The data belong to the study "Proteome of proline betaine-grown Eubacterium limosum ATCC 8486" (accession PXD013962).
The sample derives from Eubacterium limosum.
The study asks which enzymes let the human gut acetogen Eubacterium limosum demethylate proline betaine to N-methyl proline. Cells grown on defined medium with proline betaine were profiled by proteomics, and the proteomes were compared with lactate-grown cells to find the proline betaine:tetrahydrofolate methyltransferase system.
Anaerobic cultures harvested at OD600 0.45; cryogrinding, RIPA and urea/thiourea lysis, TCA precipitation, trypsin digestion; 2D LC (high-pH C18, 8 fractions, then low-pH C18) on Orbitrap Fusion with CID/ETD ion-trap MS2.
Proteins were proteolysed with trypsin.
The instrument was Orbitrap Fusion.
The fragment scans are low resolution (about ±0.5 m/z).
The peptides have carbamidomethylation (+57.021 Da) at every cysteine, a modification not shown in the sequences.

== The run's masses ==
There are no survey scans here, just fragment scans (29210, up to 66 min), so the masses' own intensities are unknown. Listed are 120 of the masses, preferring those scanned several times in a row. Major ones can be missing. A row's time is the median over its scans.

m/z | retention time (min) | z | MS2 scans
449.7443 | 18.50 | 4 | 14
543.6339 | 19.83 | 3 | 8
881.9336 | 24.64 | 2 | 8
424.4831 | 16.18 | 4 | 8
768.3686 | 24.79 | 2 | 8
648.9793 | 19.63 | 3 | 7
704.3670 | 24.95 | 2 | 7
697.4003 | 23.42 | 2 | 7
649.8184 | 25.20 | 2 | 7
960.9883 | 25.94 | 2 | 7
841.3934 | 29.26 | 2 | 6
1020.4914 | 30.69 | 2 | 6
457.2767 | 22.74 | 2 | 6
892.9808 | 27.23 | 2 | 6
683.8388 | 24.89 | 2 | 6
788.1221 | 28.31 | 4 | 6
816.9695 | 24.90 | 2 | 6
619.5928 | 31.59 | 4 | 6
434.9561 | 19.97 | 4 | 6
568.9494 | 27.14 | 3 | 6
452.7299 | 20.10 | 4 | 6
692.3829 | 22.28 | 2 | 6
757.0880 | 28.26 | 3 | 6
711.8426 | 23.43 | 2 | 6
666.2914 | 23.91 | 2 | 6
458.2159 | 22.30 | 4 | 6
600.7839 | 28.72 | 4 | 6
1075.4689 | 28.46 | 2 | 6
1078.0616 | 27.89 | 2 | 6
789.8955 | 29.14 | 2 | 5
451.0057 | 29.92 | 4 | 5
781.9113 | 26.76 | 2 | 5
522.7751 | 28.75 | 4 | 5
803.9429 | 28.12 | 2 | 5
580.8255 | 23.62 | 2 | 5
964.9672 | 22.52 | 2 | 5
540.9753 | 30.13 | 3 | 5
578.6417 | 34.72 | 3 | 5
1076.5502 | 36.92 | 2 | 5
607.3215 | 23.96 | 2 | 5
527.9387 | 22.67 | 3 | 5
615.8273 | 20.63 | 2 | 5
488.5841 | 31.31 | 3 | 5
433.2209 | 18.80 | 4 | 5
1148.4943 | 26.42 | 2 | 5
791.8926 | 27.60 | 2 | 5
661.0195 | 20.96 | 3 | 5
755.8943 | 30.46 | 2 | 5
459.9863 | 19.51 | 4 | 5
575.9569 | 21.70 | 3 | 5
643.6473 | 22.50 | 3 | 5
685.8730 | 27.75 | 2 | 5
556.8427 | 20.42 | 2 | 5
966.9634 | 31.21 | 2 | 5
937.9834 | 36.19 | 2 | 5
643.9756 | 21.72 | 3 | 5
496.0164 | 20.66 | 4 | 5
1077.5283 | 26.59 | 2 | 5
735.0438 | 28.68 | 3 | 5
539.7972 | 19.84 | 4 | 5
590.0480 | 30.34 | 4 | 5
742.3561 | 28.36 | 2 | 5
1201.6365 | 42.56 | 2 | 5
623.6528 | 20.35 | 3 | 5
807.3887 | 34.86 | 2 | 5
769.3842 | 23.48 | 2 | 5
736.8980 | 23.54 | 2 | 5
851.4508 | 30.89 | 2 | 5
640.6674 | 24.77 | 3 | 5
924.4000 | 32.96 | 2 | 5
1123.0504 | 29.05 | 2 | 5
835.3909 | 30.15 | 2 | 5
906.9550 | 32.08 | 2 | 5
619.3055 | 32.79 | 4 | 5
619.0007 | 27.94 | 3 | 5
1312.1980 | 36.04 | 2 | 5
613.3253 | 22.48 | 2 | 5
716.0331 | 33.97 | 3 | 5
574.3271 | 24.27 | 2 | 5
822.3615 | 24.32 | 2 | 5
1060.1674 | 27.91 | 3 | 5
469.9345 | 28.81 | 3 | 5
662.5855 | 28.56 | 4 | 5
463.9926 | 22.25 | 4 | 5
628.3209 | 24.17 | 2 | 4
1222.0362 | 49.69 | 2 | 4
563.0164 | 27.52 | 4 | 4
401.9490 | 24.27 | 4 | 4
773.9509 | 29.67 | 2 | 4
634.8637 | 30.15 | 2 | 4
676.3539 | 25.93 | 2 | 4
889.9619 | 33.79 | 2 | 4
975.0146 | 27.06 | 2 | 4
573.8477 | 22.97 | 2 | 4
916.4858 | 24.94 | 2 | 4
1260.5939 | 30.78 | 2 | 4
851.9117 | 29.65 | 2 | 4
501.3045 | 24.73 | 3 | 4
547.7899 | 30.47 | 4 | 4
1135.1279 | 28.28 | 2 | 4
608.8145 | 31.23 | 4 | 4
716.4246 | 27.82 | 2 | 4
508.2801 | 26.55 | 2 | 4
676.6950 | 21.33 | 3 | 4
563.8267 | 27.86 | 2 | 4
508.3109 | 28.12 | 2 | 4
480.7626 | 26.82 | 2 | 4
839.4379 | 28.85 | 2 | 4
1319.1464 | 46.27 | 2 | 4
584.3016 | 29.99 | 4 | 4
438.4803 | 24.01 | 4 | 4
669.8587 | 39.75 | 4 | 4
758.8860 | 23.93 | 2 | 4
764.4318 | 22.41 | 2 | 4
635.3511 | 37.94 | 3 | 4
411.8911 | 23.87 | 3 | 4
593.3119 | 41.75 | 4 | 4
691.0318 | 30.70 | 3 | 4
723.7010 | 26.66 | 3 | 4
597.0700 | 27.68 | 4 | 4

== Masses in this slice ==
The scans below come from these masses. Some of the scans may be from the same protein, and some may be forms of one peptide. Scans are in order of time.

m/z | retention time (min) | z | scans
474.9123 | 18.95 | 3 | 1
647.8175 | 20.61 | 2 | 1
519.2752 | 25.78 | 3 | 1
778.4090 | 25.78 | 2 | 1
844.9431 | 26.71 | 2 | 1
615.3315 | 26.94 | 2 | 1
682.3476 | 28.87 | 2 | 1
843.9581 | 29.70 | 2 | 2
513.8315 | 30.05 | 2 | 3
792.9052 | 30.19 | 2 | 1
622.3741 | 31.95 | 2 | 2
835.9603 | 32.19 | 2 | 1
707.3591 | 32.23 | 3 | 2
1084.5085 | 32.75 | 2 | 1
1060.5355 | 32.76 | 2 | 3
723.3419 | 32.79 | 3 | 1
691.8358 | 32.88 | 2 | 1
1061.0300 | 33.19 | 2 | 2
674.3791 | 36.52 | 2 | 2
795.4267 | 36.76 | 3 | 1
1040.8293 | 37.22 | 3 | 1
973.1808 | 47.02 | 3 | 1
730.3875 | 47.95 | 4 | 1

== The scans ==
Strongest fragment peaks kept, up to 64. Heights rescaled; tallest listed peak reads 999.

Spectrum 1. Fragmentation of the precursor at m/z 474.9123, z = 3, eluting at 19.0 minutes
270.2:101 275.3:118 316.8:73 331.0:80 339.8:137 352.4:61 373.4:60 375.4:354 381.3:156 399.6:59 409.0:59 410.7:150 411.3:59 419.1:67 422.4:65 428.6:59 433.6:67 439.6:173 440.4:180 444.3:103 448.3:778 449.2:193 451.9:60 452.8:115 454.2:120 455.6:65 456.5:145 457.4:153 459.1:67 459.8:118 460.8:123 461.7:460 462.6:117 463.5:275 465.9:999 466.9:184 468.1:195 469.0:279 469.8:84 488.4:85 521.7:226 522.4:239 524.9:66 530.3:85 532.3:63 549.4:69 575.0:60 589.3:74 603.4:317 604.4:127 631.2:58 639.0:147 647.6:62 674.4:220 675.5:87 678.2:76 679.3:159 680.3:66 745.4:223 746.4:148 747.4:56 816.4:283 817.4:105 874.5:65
Best hit: KHDPAEAADIVEK
Reliability: firm, 99%
Alternatives: nothing close
From: Uncharacterized protein (B2M23_11055, A0AAC9W3M9)
Fragment matches: 488.4 = y4 | 603.4 = y5 | 674.4 = y6 | 745.4 = y7 | 373.4 = y7^2 | 874.5 = y8 | 381.3 = b3 | 549.4 = b5 | 275.3 = b5^2 | 339.8 = b6^2 | 524.9 = b10^2 | 532.3 = b5-17 | 375.4 = y3 or b7^2 | 639.0 = b12^2 or y12-18^2 | 604.4 = y5 M+1 | 675.5 = y6 M+1

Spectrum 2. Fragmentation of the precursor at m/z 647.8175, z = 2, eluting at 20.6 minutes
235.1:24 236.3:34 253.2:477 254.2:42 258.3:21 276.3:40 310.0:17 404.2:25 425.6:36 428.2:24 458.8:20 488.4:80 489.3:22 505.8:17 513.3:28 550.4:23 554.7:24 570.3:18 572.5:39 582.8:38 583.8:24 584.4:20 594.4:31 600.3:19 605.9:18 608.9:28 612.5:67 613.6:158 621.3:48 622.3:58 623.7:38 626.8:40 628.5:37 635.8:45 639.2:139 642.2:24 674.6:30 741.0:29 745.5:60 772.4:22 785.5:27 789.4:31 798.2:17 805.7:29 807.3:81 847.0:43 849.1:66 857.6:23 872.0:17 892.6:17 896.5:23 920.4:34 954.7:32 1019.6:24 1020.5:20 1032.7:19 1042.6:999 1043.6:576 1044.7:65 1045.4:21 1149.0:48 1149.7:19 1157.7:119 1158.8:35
Compared with scan 1, the neutral mass is about 128.09 Da lighter. Recurring here: that scan's y4 and y7. Shifted by that mass: that scan's b3 to 253.2 (b2 here).
Best hit: HDPAEAADIVEK
Reliability: firm, 99%
Alternatives: nothing close
From: Uncharacterized protein (B2M23_11055, A0AAC9W3M9)
Fragment matches: 276.3 = y2 | 488.4 = y4 | 745.5 = y7 | 1042.6 = y10 | 1157.7 = y11 | 253.2 = b2 | 550.4 = b5 | 621.3 = b6 | 807.3 = b8 | 920.4 = b9 | 1019.6 = b10 | 258.3 = y2-18 | 857.6 = y8-17 | 235.1 = b2-18 | 789.4 = b8-18 | 639.2 = p-18^2 | 489.3 = y4 M+1 | 1043.6 = y10 M+1 | 1158.8 = y11 M+1

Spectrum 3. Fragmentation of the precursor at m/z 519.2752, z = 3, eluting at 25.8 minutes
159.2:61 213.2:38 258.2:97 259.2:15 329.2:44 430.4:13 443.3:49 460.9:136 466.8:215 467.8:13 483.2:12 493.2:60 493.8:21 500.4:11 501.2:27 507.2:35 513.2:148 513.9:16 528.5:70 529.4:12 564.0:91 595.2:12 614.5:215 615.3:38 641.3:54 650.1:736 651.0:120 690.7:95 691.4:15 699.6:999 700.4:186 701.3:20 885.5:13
Best hit: SAVATAGLPEEVHFK
Reliability: good, 90%
Alternatives: nothing close
From: Uncharacterized protein (B2M23_11055, A0AAC9W3M9)
Fragment matches: 885.5 = y7 | 443.3 = y7^2 | 528.5 = y9^2 | 564.0 = y10^2 | 614.5 = y11^2 | 650.1 = y12^2 | 699.6 = y13^2 | 466.8 = y13^3 | 159.2 = b2 | 258.2 = b3 | 329.2 = b4 | 501.2 = b6 | 690.7 = y13-18^2 | 460.9 = y13-18^3

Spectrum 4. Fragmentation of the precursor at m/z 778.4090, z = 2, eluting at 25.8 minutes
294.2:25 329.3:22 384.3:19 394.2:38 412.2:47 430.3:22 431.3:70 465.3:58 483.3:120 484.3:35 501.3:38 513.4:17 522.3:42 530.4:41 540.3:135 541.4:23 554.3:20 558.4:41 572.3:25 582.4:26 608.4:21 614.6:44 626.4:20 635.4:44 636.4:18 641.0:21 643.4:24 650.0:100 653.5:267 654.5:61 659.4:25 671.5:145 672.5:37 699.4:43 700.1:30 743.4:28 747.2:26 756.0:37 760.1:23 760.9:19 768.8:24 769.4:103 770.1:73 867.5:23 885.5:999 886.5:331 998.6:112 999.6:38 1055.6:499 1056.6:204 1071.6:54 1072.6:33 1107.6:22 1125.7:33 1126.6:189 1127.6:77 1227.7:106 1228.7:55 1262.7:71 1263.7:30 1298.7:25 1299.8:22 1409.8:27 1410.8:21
Same neutral mass as scan 3, at another charge and at about the same time. Shared peaks include that scan's b4, b6, y7, y12^2 and y13^2.
Best hit: SAVATAGLPEEVHFK
Reliability: firm, 99%
Alternatives: nothing close
From: Uncharacterized protein (B2M23_11055, A0AAC9W3M9)
Fragment matches: 294.2 = y2 | 431.3 = y3 | 530.4 = y4 | 659.4 = y5 | 885.5 = y7 | 998.6 = y8 | 1055.6 = y9 | 1126.6 = y10 | 1227.7 = y11 | 1298.7 = y12 | 650.0 = y12^2 | 699.4 = y13^2 | 329.3 = b4 | 430.3 = b5 | 501.3 = b6 | 558.4 = b7 | 671.5 = b8 | 1125.7 = b12 | 1262.7 = b13 | 1409.8 = b14 | 513.4 = y4-17 | 867.5 = y7-18 | 412.2 = b5-18 | 483.3 = b6-18 | 540.3 = b7-18 | 653.5 = b8-18 | 1107.6 = b12-18 | 643.4 = a8 | 769.4 = p-18^2 | 541.4 = b7-18 M+1 | 654.5 = b8-18 M+1 | 672.5 = b8 M+1 | 886.5 = y7 M+1 | 999.6 = y8 M+1 | 1056.6 = y9 M+1 | 1127.6 = y10 M+1 | 1228.7 = y11 M+1 | 1263.7 = b13 M+1 | 1299.8 = y12 M+1 | 1410.8 = b14 M+1

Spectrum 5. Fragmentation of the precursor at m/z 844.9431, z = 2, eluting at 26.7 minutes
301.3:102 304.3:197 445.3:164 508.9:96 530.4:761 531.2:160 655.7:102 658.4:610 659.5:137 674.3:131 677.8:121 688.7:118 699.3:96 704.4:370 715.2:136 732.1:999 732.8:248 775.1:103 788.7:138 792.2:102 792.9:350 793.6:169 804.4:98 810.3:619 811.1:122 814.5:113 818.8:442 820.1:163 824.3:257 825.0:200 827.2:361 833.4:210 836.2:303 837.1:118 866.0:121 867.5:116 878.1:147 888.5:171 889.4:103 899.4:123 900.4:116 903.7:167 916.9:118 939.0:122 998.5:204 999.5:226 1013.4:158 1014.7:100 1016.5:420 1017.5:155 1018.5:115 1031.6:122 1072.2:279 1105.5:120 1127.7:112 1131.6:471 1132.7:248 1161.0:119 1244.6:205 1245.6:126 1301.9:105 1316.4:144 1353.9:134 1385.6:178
Best hit: IIFALDQTEKPEER
Reliability: firm, 99%
Alternatives: nothing close
From: tRNA threonylcarbamoyladenosine biosynthesis protein TsaE (tsaE, A0ABT5UUR7)
Fragment matches: 304.3 = y2 | 530.4 = y4 | 658.4 = y5 | 888.5 = y7 | 1016.5 = y8 | 508.9 = y8^2 | 1131.6 = y9 | 1244.6 = y10 | 732.1 = y12^2 | 788.7 = y13^2 | 445.3 = b4 | 1031.6 = b9 | 998.5 = y8-18 | 999.5 = y8-17 | 836.2 = p-18^2 | 531.2 = y4 M+1 | 659.5 = y5 M+1 | 889.4 = y7 M+1 | 1017.5 = y8 M+1 | 1132.7 = y9 M+1 | 1245.6 = y10 M+1

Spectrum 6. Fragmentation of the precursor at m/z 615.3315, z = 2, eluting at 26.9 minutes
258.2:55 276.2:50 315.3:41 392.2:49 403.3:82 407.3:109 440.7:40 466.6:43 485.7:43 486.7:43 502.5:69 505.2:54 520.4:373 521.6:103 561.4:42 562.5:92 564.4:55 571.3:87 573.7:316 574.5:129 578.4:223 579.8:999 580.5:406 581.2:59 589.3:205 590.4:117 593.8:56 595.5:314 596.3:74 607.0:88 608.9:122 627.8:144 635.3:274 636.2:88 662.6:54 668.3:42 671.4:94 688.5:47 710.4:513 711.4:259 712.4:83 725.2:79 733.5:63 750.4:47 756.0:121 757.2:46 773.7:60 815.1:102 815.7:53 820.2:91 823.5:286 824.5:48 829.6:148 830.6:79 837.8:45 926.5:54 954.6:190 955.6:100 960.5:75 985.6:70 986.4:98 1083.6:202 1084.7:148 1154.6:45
Best hit: RLPIDDIMEK
Reliability: firm, 99%
Alternatives: nothing close
From: Uncharacterized protein (B2M23_11055, A0AAC9W3M9)
Fragment matches: 276.2 = y2 | 407.3 = y3 | 520.4 = y4 | 635.3 = y5 | 750.4 = y6 | 960.5 = y8 | 595.5 = b5 | 710.4 = b6 | 823.5 = b7 | 954.6 = b8 | 1083.6 = b9 | 258.2 = y2-18 | 578.4 = b5-17 | 926.5 = a8 | 596.3 = b5 M+1 | 636.2 = y5 M+1 | 711.4 = b6 M+1 | 824.5 = b7 M+1 | 955.6 = b8 M+1 | 1084.7 = b9 M+1

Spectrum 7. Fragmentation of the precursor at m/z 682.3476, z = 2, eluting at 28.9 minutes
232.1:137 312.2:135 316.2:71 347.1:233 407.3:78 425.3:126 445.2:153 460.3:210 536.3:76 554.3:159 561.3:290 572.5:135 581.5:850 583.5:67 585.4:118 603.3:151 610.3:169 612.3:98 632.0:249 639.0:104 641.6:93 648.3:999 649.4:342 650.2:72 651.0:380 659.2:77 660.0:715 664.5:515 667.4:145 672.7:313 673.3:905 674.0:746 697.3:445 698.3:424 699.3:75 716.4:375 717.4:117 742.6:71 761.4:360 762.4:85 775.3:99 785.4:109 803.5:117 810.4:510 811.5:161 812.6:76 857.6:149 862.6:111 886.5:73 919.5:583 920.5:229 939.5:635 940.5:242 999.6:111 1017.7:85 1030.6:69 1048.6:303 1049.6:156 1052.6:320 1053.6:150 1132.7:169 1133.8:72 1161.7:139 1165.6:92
Best hit: AMLEGTLSTLDGR
Reliability: firm, 99%
Alternatives: nothing close
From: Uncharacterized protein (B2M23_11055, A0AAC9W3M9)
Fragment matches: 232.1 = y2 | 347.1 = y3 | 460.3 = y4 | 561.3 = y5 | 648.3 = y6 | 761.4 = y7 | 862.6 = y8 | 919.5 = y9 | 1048.6 = y10 | 1161.7 = y11 | 581.5 = y11^2 | 316.2 = b3 | 445.2 = b4 | 603.3 = b6 | 716.4 = b7 | 803.5 = b8 | 1017.7 = b10 | 1132.7 = b11 | 1030.6 = y10-18 | 572.5 = y11-18^2 | 585.4 = b6-18 | 785.4 = b8-18 | 886.5 = b9-18 | 673.3 = p-18^2 | 649.4 = y6 M+1 | 717.4 = b7 M+1 | 762.4 = y7 M+1 | 920.5 = y9 M+1 | 1049.6 = y10 M+1 | 1133.8 = b11 M+1

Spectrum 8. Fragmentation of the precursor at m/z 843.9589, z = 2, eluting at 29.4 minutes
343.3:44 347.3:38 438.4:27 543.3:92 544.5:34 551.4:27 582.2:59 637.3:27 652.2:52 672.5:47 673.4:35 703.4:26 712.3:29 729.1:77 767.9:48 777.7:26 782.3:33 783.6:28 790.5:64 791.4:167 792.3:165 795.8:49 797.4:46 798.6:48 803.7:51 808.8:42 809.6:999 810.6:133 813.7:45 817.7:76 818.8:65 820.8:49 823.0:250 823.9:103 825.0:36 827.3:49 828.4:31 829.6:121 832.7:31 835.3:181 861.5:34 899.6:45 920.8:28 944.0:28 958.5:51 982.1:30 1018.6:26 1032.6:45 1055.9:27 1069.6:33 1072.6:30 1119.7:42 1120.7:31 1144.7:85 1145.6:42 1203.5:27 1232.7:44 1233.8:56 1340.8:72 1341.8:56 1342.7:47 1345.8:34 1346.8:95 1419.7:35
Best hit: NAGVLLSGM[+15.9949]VGEPVSIK
Reliability: firm, 99%
Alternatives: nothing close
From: Uncharacterized protein (B2M23_11055, A0AAC9W3M9)
Fragment matches: 347.3 = y3 | 543.3 = y5 | 672.5 = y6 | 1032.6 = y10 | 1232.7 = y12 | 1345.8 = y13 | 1144.7 = b12 | 1340.8 = b14 | 551.4 = b6-17 | 637.3 = b7-18 | 544.5 = y5 M+1 | 1145.6 = b12 M+1 | 1341.8 = b14 M+1

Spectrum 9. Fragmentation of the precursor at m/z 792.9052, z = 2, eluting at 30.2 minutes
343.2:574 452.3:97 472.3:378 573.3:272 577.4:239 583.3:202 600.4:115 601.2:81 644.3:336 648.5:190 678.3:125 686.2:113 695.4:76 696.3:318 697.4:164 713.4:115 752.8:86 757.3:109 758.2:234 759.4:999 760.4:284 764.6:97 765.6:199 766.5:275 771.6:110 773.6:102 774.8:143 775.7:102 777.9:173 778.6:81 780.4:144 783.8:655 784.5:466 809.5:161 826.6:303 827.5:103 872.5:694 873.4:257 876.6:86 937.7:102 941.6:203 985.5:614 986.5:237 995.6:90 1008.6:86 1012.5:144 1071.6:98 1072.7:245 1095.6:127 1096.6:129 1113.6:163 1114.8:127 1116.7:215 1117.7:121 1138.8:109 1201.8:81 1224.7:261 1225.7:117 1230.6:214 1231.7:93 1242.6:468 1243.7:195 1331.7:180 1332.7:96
Best hit: GPVTNMLIDATEPAR
Reliability: firm, 99%
Alternatives: nothing close
From: Uncharacterized protein (B2M23_11055, A0AAC9W3M9)
Fragment matches: 343.2 = y3 | 472.3 = y4 | 573.3 = y5 | 644.3 = y6 | 759.4 = y7 | 872.5 = y8 | 985.5 = y9 | 1116.7 = y10 | 1230.6 = y11 | 1331.7 = y12 | 764.6 = y14^2 | 600.4 = b6 | 713.4 = b7 | 826.6 = b8 | 941.6 = b9 | 1012.5 = b10 | 1113.6 = b11 | 1242.6 = b12 | 452.3 = b5-17 | 583.3 = b6-17 | 695.4 = b7-18 | 696.3 = b7-17 | 809.5 = b8-17 | 1095.6 = b11-18 | 1096.6 = b11-17 | 1224.7 = b12-18 | 783.8 = p-18^2 | 697.4 = b7-17 M+1 | 760.4 = y7 M+1 | 827.5 = b8 M+1 | 873.4 = y8 M+1 | 986.5 = y9 M+1 | 1114.8 = b11 M+1 | 1117.7 = y10 M+1 | 1225.7 = b12-18 M+1 | 1231.7 = y11 M+1 | 1243.7 = b12 M+1 | 1332.7 = y12 M+1

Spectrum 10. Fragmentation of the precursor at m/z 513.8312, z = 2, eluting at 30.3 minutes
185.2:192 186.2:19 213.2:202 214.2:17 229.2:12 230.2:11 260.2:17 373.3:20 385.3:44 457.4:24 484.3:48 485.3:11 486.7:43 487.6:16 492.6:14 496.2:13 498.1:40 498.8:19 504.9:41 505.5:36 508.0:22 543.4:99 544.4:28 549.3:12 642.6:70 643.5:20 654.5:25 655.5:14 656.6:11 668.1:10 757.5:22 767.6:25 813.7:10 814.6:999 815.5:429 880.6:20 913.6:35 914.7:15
Best hit: LVGDVGLILK
Reliability: firm, 99%
Alternatives: nothing close
From: Uncharacterized protein (B2M23_11055, A0AAC9W3M9)
Fragment matches: 260.2 = y2 | 373.3 = y3 | 543.4 = y5 | 642.6 = y6 | 757.5 = y7 | 814.6 = y8 | 913.6 = y9 | 457.4 = y9^2 | 213.2 = b2 | 385.3 = b4 | 484.3 = b5 | 654.5 = b7 | 767.6 = b8 | 880.6 = b9 | 185.2 = a2 | 504.9 = p-18^2 | 485.3 = b5 M+1 | 544.4 = y5 M+1 | 643.5 = y6 M+1 | 655.5 = b7 M+1 | 815.5 = y8 M+1 | 914.7 = y9 M+1

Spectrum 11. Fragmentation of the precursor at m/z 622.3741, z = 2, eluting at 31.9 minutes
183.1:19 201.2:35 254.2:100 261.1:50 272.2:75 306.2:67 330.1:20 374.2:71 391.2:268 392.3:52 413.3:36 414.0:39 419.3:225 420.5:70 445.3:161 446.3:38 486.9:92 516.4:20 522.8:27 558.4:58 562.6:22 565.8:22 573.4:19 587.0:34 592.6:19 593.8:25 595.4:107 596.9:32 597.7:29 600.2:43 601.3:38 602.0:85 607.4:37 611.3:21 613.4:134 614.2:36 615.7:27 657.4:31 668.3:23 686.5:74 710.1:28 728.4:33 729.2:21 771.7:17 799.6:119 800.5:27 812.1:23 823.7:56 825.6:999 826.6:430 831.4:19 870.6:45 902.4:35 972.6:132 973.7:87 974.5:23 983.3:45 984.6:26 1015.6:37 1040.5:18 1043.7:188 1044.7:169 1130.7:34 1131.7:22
Best hit: ISAFPAVLAINK
Reliability: firm, 99%
Alternatives: nothing close
From: Uncharacterized protein (B2M23_11055, A0AAC9W3M9)
Fragment matches: 261.1 = y2 | 374.2 = y3 | 445.3 = y4 | 558.4 = y5 | 657.4 = y6 | 728.4 = y7 | 825.6 = y8 | 413.3 = y8^2 | 972.6 = y9 | 486.9 = y9^2 | 1043.7 = y10 | 1130.7 = y11 | 565.8 = y11^2 | 201.2 = b2 | 272.2 = b3 | 419.3 = b4 | 516.4 = b5 | 686.5 = b7 | 799.6 = b8 | 870.6 = b9 | 183.1 = b2-18 | 254.2 = b3-18 | 668.3 = b7-18 | 391.2 = a4 | 613.4 = p-18^2 | 420.5 = b4 M+1 | 446.3 = y4 M+1 | 800.5 = b8 M+1 | 826.6 = y8 M+1 | 973.7 = y9 M+1 | 1131.7 = y11 M+1

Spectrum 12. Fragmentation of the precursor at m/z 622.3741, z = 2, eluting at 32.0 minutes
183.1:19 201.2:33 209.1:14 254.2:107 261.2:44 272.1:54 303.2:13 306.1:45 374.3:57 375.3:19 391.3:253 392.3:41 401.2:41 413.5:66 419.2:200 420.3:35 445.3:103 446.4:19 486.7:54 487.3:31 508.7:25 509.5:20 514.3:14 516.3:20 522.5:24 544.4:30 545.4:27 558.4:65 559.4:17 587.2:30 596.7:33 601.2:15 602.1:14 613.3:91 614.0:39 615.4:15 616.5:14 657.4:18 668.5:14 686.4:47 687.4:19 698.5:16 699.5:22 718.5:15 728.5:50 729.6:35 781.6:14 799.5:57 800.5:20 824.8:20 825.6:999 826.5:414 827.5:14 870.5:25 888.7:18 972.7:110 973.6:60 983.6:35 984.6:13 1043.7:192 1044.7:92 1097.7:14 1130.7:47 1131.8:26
Same precursor as scan 11 and at about the same time. Shared peaks include that scan's y4, y5, y7, y8, y8^2, y9, y10 and y11.
Best hit: ISAFPAVLAINK
Reliability: firm, 99%
Alternatives: nothing close
From: Uncharacterized protein (B2M23_11055, A0AAC9W3M9)
Fragment matches: 261.2 = y2 | 374.3 = y3 | 445.3 = y4 | 558.4 = y5 | 728.5 = y7 | 825.6 = y8 | 413.5 = y8^2 | 972.7 = y9 | 1043.7 = y10 | 522.5 = y10^2 | 1130.7 = y11 | 201.2 = b2 | 272.1 = b3 | 419.2 = b4 | 587.2 = b6 | 686.4 = b7 | 799.5 = b8 | 870.5 = b9 | 983.6 = b10 | 254.2 = b3-18 | 401.2 = b4-18 | 391.3 = a4 | 613.3 = p-18^2 | 375.3 = y3 M+1 | 420.3 = b4 M+1 | 446.4 = y4 M+1 | 687.4 = b7 M+1 | 800.5 = b8 M+1 | 826.5 = y8 M+1 | 973.6 = y9 M+1 | 984.6 = b10 M+1 | 1044.7 = y10 M+1 | 1131.8 = y11 M+1

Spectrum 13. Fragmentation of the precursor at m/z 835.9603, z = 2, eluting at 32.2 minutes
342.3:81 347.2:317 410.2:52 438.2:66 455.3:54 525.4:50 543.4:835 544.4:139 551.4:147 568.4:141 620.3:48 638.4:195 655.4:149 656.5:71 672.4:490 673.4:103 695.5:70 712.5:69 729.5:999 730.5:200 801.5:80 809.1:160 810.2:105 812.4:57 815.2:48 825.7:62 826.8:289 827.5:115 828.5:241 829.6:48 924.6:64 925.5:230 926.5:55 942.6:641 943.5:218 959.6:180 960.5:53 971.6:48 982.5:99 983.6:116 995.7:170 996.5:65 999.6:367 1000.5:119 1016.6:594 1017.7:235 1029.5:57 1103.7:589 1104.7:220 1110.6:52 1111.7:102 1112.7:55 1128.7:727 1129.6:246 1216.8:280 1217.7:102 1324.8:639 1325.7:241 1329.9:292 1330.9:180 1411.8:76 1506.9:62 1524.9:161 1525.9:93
Against scan 8, this peptide measures about 16.00 Da lighter. Shared peaks include scan 8's y3, y5 and y6. Moved by the same mass: scan 8's b12 to 1128.7, b14 to 1324.8, y10 to 1016.6, y12 to 1216.8, y13 to 1329.9.
Best hit: NAGVLLSGMVGEPVSIK
Reliability: firm, 99%
Alternatives: nothing close
From: Uncharacterized protein (B2M23_11055, A0AAC9W3M9)
Fragment matches: 347.2 = y3 | 543.4 = y5 | 672.4 = y6 | 729.5 = y7 | 828.5 = y8 | 959.6 = y9 | 1016.6 = y10 | 1103.7 = y11 | 1216.8 = y12 | 1329.9 = y13 | 342.3 = b4 | 455.3 = b5 | 568.4 = b6 | 655.4 = b7 | 942.6 = b10 | 999.6 = b11 | 1128.7 = b12 | 1324.8 = b14 | 1524.9 = b16 | 525.4 = y5-18 | 438.2 = b5-17 | 551.4 = b6-17 | 638.4 = b7-17 | 695.5 = b8-17 | 924.6 = b10-18 | 925.5 = b10-17 | 982.5 = b11-17 | 1110.6 = b12-18 | 1111.7 = b12-17 | 1506.9 = b16-18 | 971.6 = a11 | 826.8 = p-18^2 | 544.4 = y5 M+1 | 656.5 = b7 M+1 | 673.4 = y6 M+1 | 730.5 = y7 M+1 | 829.6 = y8 M+1 | 926.5 = b10-17 M+1 | 943.5 = b10 M+1 | 960.5 = y9 M+1 | 1000.5 = b11 M+1 | 1017.7 = y10 M+1 | 1104.7 = y11 M+1 | 1112.7 = b12-17 M+1 | 1129.6 = b12 M+1 | 1217.7 = y12 M+1 | 1325.7 = b14 M+1 | 1330.9 = y13 M+1 | 1525.9 = b16 M+1

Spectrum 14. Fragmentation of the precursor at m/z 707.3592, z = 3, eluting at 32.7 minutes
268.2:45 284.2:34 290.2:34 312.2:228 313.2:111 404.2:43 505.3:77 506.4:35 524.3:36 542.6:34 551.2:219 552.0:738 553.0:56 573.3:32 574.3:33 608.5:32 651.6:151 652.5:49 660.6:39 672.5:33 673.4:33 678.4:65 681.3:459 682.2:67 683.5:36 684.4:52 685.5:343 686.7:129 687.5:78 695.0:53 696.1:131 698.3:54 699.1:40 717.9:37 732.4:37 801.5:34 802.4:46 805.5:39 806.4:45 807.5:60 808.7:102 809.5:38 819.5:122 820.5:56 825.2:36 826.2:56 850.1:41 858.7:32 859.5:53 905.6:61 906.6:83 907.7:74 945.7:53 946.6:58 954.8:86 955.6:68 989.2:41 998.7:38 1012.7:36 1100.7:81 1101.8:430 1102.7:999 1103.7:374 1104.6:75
Best hit: VISAVEMASVSNISNLTNDR
Reliability: good, 90%
Alternatives: nothing close
From: Uncharacterized protein (B2M23_11055, A0AAC9W3M9)
Fragment matches: 290.2 = y2 | 404.2 = y3 | 505.3 = y4 | 732.4 = y6 | 819.5 = y7 | 696.1 = y13^2 | 954.8 = y18^2 | 808.7 = b16^2 | 802.4 = y7-17 | 651.6 = b13^2 or y12-18^2 | 506.4 = y4 M+1 | 820.5 = y7 M+1

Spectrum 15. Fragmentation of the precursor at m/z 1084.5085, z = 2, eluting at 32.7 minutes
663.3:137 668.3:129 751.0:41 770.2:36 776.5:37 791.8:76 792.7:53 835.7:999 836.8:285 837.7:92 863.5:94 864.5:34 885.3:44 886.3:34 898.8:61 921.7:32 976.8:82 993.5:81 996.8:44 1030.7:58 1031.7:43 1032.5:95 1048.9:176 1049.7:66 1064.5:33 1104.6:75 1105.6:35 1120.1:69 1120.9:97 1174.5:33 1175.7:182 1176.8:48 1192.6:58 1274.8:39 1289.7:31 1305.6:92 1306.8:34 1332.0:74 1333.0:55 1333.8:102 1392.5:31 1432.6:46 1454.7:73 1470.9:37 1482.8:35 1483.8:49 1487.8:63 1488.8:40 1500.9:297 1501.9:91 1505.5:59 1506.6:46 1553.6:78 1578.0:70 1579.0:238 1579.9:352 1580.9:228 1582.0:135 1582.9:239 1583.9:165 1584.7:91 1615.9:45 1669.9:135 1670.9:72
Best hit: SACSFDPEVAQLSINTICR
Reliability: firm, 99%
Alternatives: nothing close
From: Uncharacterized protein (B2M23_11055, A0AAC9W3M9)
Fragment matches: 663.3 = y5 | 776.5 = y6 | 863.5 = y7 | 976.8 = y8 | 1104.6 = y9 | 1175.7 = y10 | 1274.8 = y11 | 1500.9 = y13 | 751.0 = y13^2 | 1615.9 = y14 | 668.3 = b6 | 993.5 = b9 | 1064.5 = b10 | 1192.6 = b11 | 1305.6 = b12 | 1392.5 = b13 | 1482.8 = y13-18 | 1483.8 = y13-17 | 1487.8 = b14-18 | 864.5 = y7 M+1 | 1105.6 = y9 M+1 | 1176.8 = y10 M+1 | 1306.8 = b12 M+1 | 1501.9 = y13 M+1

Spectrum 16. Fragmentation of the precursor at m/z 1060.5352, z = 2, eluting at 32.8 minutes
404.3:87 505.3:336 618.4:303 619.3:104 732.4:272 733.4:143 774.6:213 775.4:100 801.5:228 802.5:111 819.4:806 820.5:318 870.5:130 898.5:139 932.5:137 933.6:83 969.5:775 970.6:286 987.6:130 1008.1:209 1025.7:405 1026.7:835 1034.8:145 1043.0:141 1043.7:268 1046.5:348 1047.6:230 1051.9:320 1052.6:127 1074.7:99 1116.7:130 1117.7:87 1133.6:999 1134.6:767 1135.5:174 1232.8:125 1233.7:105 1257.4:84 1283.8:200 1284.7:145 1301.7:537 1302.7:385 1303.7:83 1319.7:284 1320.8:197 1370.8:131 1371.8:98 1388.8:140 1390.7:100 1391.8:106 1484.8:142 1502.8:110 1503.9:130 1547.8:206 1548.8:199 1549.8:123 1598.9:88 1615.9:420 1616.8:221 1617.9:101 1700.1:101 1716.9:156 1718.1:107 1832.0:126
The same neutral mass as scan 14, at another charge and at about the same time. Shared peaks include scan 14's y3, y4, y6 and y7.
Best hit: VISAVEMASVSNISNLTNDR
Reliability: firm, 99%
Alternatives: nothing close
From: Uncharacterized protein (B2M23_11055, A0AAC9W3M9)
Fragment matches: 404.3 = y3 | 505.3 = y4 | 618.4 = y5 | 732.4 = y6 | 819.4 = y7 | 932.5 = y8 | 1046.5 = y9 | 1133.6 = y10 | 1232.8 = y11 | 1319.7 = y12 | 1390.7 = y13 | 801.5 = b8 | 987.6 = b10 | 1074.7 = b11 | 1301.7 = b13 | 1388.8 = b14 | 1502.8 = b15 | 1615.9 = b16 | 1716.9 = b17 | 870.5 = b9-18 | 969.5 = b10-18 | 1283.8 = b13-18 | 1370.8 = b14-18 | 1484.8 = b15-18 | 1598.9 = b16-17 | 1051.9 = p-18^2 | 619.3 = y5 M+1 | 733.4 = y6 M+1 | 802.5 = b8 M+1 | 820.5 = y7 M+1 | 933.6 = y8 M+1 | 970.6 = b10-18 M+1 | 1047.6 = y9 M+1 | 1134.6 = y10 M+1 | 1233.7 = y11 M+1 | 1302.7 = b13 M+1 | 1320.8 = y12 M+1 | 1371.8 = b14-18 M+1 | 1391.8 = y13 M+1 | 1616.8 = b16 M+1 | 1718.1 = b17 M+1

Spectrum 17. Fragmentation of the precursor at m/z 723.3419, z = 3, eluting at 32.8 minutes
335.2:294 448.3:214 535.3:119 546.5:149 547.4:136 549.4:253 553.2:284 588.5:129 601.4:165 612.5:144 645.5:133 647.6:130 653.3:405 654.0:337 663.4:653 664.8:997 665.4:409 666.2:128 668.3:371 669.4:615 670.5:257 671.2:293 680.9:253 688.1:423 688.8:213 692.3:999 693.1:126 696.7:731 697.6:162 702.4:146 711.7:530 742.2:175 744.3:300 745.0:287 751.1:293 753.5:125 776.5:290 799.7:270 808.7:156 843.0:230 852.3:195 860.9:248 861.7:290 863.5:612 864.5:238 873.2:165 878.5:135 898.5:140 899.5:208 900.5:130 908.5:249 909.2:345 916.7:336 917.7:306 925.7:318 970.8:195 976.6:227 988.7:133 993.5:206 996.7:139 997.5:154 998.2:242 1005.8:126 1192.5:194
Same neutral mass as scan 15, at another charge and at about the same time. The peaks in common include that scan's b6, b9, b11, y5, y6, y7, y8 and y13^2.
Best hit: SACSFDPEVAQLSINTICR
Reliability: firm, 99%
Alternatives: nothing close
From: Uncharacterized protein (B2M23_11055, A0AAC9W3M9)
Fragment matches: 335.2 = y2 | 448.3 = y3 | 549.4 = y4 | 663.4 = y5 | 776.5 = y6 | 863.5 = y7 | 976.6 = y8 | 588.5 = y10^2 | 702.4 = y12^2 | 751.1 = y13^2 | 808.7 = y14^2 | 925.7 = y16^2 | 1005.8 = y17^2 | 668.3 = b6 | 993.5 = b9 | 1192.5 = b11 | 653.3 = b12^2 | 696.7 = b13^2 | 753.5 = b14^2 | 860.9 = b16^2 | 997.5 = b18^2 | 688.1 = b13-18^2 | 744.3 = b14-18^2 | 908.5 = b17-18^2 | 988.7 = b18-18^2 | 553.2 = b5 or y9^2 | 864.5 = y7 M+1

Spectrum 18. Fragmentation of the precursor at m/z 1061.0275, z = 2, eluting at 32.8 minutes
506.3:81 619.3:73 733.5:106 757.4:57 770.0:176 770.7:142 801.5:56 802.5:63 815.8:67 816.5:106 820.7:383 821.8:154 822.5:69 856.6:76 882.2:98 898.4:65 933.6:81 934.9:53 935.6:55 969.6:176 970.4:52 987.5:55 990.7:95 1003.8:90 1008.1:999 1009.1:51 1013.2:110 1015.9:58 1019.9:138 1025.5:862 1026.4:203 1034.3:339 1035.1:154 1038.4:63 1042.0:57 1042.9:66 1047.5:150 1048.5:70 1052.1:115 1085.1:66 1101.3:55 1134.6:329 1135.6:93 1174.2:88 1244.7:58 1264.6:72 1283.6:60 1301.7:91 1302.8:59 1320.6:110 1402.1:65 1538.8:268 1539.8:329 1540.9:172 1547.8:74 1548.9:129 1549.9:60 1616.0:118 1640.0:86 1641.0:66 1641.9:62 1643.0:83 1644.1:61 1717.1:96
Compared with scan 16, the neutral mass is about 0.98 Da heavier. The peaks in common include scan 16's b8, b10, b13, b16 and b17.
Best hit: VISAVEMASVSNISNLTN[+0.9840]DR
Reliability: good, 85%
Alternatives: nothing close
From: Uncharacterized protein (B2M23_11055, A0AAC9W3M9)
Fragment matches: 506.3 = y4 | 619.3 = y5 | 733.5 = y6 | 820.7 = y7 | 933.6 = y8 | 1047.5 = y9 | 1134.6 = y10 | 1320.6 = y12 | 801.5 = b8 | 987.5 = b10 | 1301.7 = b13 | 1616.0 = b16 | 1717.1 = b17 | 802.5 = y7-18 | 969.6 = b10-18 | 1283.6 = b13-18 | 1052.1 = p-18^2 | 821.8 = y7 M+1 | 970.4 = b10-18 M+1 | 1048.5 = y9 M+1 | 1135.6 = y10 M+1

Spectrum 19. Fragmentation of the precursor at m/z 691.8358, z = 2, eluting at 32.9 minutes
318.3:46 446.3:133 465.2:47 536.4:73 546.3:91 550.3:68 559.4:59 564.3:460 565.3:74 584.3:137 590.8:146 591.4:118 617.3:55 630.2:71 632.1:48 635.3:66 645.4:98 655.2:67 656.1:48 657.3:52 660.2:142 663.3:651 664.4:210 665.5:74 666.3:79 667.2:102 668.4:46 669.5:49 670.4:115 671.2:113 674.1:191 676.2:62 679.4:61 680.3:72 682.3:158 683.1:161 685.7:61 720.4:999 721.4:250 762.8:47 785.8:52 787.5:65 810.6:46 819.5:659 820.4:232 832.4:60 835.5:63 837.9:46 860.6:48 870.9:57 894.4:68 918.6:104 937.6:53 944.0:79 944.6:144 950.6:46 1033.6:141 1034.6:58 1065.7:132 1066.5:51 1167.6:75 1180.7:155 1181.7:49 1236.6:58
Best hit: AMFDVVPEEAFK
Reliability: firm, 99%
Alternatives: nothing close
From: Uncharacterized protein (B2M23_02910, A0AAC9QRY5)
Fragment matches: 720.4 = y6 | 819.5 = y7 | 918.6 = y8 | 1033.6 = y9 | 1180.7 = y10 | 590.8 = y10^2 | 465.2 = b4 | 564.3 = b5 | 663.3 = b6 | 1236.6 = b11 | 546.3 = b5-18 | 645.4 = b6-18 | 635.3 = a6 | 683.1 = p-18^2 | 565.3 = b5 M+1 | 664.4 = b6 M+1 | 721.4 = y6 M+1 | 820.4 = y7 M+1 | 1034.6 = y9 M+1 | 1181.7 = y10 M+1

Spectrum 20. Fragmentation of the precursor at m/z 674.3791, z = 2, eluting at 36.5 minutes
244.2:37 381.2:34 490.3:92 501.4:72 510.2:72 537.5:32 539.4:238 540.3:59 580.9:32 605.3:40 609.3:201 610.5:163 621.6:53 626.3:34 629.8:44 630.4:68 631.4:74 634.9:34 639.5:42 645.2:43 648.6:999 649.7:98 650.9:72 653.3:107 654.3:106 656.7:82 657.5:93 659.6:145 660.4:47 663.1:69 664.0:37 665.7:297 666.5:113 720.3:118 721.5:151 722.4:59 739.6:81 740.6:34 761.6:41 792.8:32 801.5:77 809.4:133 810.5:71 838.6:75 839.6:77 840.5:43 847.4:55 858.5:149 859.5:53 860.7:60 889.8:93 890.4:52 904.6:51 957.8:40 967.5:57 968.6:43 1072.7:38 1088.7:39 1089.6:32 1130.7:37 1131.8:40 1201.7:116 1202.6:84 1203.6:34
Best hit: VAALALSIVEYQA
Reliability: firm, 99%
Alternatives: nothing close
From: Uncharacterized protein (B2M23_11055, A0AAC9W3M9)
Fragment matches: 381.2 = y3 | 510.2 = y4 | 609.3 = y5 | 809.4 = y7 | 539.4 = b6 | 626.3 = b7 | 739.6 = b8 | 838.6 = b9 | 967.5 = b10 | 1130.7 = b11 | 904.6 = y8-18 | 1088.7 = y10-18 | 721.5 = b8-18 | 665.7 = p-18^2 | 540.3 = b6 M+1 | 740.6 = b8 M+1 | 810.5 = y7 M+1 | 968.6 = b10 M+1

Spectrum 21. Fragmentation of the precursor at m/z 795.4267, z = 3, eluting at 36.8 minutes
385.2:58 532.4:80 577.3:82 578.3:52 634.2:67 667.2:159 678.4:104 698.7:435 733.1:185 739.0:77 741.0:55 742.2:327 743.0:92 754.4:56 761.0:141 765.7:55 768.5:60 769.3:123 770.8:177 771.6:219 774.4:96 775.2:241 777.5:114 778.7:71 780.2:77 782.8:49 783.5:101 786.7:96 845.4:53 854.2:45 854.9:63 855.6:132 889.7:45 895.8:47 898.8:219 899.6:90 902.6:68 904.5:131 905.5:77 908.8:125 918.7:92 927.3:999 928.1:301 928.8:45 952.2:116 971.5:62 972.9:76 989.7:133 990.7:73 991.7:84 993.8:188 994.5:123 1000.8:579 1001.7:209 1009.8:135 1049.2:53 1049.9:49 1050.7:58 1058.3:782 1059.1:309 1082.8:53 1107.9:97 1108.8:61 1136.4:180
Best hit: LGVDFGSLLSGPHTVLLTGGMGAGK
Reliability: firm, 99%
Alternatives: nothing close
From: tRNA threonylcarbamoyladenosine biosynthesis protein TsaE (tsaE, A0ABT5UUR7)
Fragment matches: 577.3 = y7 | 678.4 = y8 | 698.7 = y15^2 | 742.2 = y16^2 | 854.9 = y18^2 | 898.8 = y19^2 | 927.3 = y20^2 | 1000.8 = y21^2 | 1058.3 = y22^2 | 1107.9 = y23^2 | 1136.4 = y24^2 | 385.2 = b4 | 532.4 = b5 | 902.6 = b9 | 989.7 = b10 | 741.0 = b15^2 | 854.2 = b17^2 | 774.4 = y9-17 | 991.7 = y21-18^2 | 971.5 = b10-18 | 904.5 = y10 or b18^2 | 990.7 = b10 M+1

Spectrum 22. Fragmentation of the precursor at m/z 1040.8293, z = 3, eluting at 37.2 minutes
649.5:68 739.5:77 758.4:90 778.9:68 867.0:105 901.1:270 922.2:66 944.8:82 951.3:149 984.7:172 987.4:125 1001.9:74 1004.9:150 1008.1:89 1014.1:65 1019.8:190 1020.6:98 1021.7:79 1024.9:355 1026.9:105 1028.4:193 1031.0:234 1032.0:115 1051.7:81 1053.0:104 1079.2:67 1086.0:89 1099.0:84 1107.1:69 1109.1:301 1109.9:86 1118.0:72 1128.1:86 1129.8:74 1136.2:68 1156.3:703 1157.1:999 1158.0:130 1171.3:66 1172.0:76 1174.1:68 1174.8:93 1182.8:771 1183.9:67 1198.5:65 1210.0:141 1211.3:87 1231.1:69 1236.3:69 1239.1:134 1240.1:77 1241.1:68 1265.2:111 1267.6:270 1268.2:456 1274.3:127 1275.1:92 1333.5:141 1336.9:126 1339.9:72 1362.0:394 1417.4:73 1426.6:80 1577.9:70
Best hit: GIVEGMGIFDDVSSPTYTLVNAYEDGDKK
Reliability: good, 90%
Alternatives: nothing close
From: tRNA threonylcarbamoyladenosine biosynthesis protein TsaE (tsaE, A0ABT5UUR7)
Fragment matches: 758.4 = y13^2 | 901.1 = y16^2 | 944.8 = y17^2 | 1051.7 = y19^2 | 1109.1 = y20^2 | 1182.8 = y21^2 | 1239.1 = y22^2 | 1267.6 = y23^2 | 1333.5 = y24^2 | 1362.0 = y25^2 | 951.3 = y26^3 | 1099.0 = b21^2

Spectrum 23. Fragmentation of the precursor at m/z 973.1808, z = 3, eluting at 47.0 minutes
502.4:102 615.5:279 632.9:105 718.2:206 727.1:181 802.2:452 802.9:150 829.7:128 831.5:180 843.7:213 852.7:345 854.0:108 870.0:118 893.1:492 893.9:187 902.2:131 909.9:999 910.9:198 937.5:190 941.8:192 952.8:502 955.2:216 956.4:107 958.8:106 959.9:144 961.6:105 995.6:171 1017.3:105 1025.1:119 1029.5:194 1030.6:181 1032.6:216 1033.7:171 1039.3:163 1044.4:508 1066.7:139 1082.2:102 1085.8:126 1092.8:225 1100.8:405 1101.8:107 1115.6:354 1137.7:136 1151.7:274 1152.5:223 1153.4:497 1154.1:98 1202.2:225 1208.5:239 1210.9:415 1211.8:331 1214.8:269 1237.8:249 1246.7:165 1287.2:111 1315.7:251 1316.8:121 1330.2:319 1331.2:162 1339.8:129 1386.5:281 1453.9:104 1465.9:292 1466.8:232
Best hit: IEALAGGHGMVNMAIHTVANVITDELLK
Reliability: good, 90%
Alternatives: nothing close
From: Uncharacterized protein (B2M23_11055, A0AAC9W3M9)
Fragment matches: 502.4 = y4 | 831.5 = y7 | 1115.6 = y10 | 1214.8 = y11 | 1315.7 = y12 | 727.1 = y13^2 | 941.8 = y17^2 | 1153.4 = y21^2 | 1210.9 = y23^2 | 1465.9 = b15 | 802.2 = b16^2 | 852.7 = b17^2 | 902.2 = b18^2 | 1100.8 = b22^2 | 1208.5 = b24^2 | 1386.5 = b27^2 | 937.5 = b10 or b19^2 | 1044.4 = b21^2 or y9 | 1316.8 = y12 M+1 | 1466.8 = b15 M+1

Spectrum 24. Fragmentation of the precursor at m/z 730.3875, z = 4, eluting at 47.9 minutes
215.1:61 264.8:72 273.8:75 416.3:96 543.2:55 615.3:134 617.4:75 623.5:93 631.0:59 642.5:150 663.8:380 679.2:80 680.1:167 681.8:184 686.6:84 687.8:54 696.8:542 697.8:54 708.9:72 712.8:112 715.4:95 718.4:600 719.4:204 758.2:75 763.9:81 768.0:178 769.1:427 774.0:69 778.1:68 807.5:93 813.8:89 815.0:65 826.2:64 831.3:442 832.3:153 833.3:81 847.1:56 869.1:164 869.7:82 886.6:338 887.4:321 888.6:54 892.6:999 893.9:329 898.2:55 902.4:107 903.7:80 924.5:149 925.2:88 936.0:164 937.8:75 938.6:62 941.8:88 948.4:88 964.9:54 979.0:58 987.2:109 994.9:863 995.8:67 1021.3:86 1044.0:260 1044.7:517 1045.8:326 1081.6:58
Best hit: IEALAGGHGMVNMAIHTVANVITDELLK at M+1
Reliability: firm, 98%
Alternatives: nothing close
From: Uncharacterized protein (B2M23_11055, A0AAC9W3M9)
Fragment matches: 617.4 = y5 | 718.4 = y6 | 416.3 = y7^2 | 1044.7 = y9 | 941.8 = y17^2 | 807.5 = y23^3 | 869.1 = y25^3 | 892.6 = y26^3 | 902.4 = b18^2 | 937.8 = b19^2 | 994.9 = b20^2 | 1044.0 = b21^2 | 768.0 = b23^3 | 924.5 = b27^3 | 215.1 = a2 | 831.3 = y7 or y24^3 | 719.4 = y6 M+1 | 1045.8 = y9 M+1

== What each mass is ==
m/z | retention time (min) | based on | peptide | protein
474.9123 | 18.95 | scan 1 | KHDPAEAADIVEK | Uncharacterized protein (A0AAC9W3M9)
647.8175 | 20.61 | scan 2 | HDPAEAADIVEK | Uncharacterized protein (A0AAC9W3M9)
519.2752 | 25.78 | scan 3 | SAVATAGLPEEVHFK | Uncharacterized protein (A0AAC9W3M9)
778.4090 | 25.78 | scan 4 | SAVATAGLPEEVHFK | Uncharacterized protein (A0AAC9W3M9)
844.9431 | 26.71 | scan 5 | IIFALDQTEKPEER | tsaE
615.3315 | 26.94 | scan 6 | RLPIDDIMEK | Uncharacterized protein (A0AAC9W3M9)
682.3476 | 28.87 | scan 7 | AMLEGTLSTLDGR | Uncharacterized protein (A0AAC9W3M9)
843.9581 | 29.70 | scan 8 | NAGVLLSGM[+15.9949]VGEPVSIK | Uncharacterized protein (A0AAC9W3M9)
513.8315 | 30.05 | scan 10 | LVGDVGLILK | Uncharacterized protein (A0AAC9W3M9)
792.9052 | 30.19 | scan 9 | GPVTNMLIDATEPAR | Uncharacterized protein (A0AAC9W3M9)
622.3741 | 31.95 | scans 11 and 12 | ISAFPAVLAINK | Uncharacterized protein (A0AAC9W3M9)
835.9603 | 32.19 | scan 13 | NAGVLLSGMVGEPVSIK | Uncharacterized protein (A0AAC9W3M9)
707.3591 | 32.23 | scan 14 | VISAVEMASVSNISNLTNDR | Uncharacterized protein (A0AAC9W3M9)
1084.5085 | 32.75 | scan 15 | SACSFDPEVAQLSINTICR | Uncharacterized protein (A0AAC9W3M9)
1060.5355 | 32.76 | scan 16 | VISAVEMASVSNISNLTNDR | Uncharacterized protein (A0AAC9W3M9)
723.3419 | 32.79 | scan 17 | SACSFDPEVAQLSINTICR | Uncharacterized protein (A0AAC9W3M9)
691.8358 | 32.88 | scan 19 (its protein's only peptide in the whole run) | AMFDVVPEEAFK | Uncharacterized protein (A0AAC9QRY5) (rests on one peptide)
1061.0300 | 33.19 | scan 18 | VISAVEMASVSNISNLTN[+0.9840]DR | Uncharacterized protein (A0AAC9W3M9)
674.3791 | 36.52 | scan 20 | VAALALSIVEYQA | Uncharacterized protein (A0AAC9W3M9)
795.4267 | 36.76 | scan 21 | LGVDFGSLLSGPHTVLLTGGMGAGK | tsaE
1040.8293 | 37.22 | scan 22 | GIVEGMGIFDDVSSPTYTLVNAYEDGDKK | tsaE
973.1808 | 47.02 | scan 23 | IEALAGGHGMVNMAIHTVANVITDELLK | Uncharacterized protein (A0AAC9W3M9)
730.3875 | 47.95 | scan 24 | IEALAGGHGMVNMAIHTVANVITDELLK at M+1 | Uncharacterized protein (A0AAC9W3M9)

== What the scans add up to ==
- Scans 1, 2, 3, 4, 6, 7, 8, 9, 10, 11, 12, 13, 14, 15, 16, 17, 18, 20, 23 and 24: 13 peptides of Uncharacterized protein (B2M23_11055, A0AAC9W3M9). These scans cover residues 9-56, 69-78, 146-170, 261-275, 286-295, 364-382, 390-404, 443-459, 552-564 and 582-594 of its 594 residues.
- Scans 5, 21 and 22: 3 peptides of tRNA threonylcarbamoyladenosine biosynthesis protein TsaE (tsaE, A0ABT5UUR7). These scans cover residues 16-40, 46-74 and 121-134 of its 154 residues.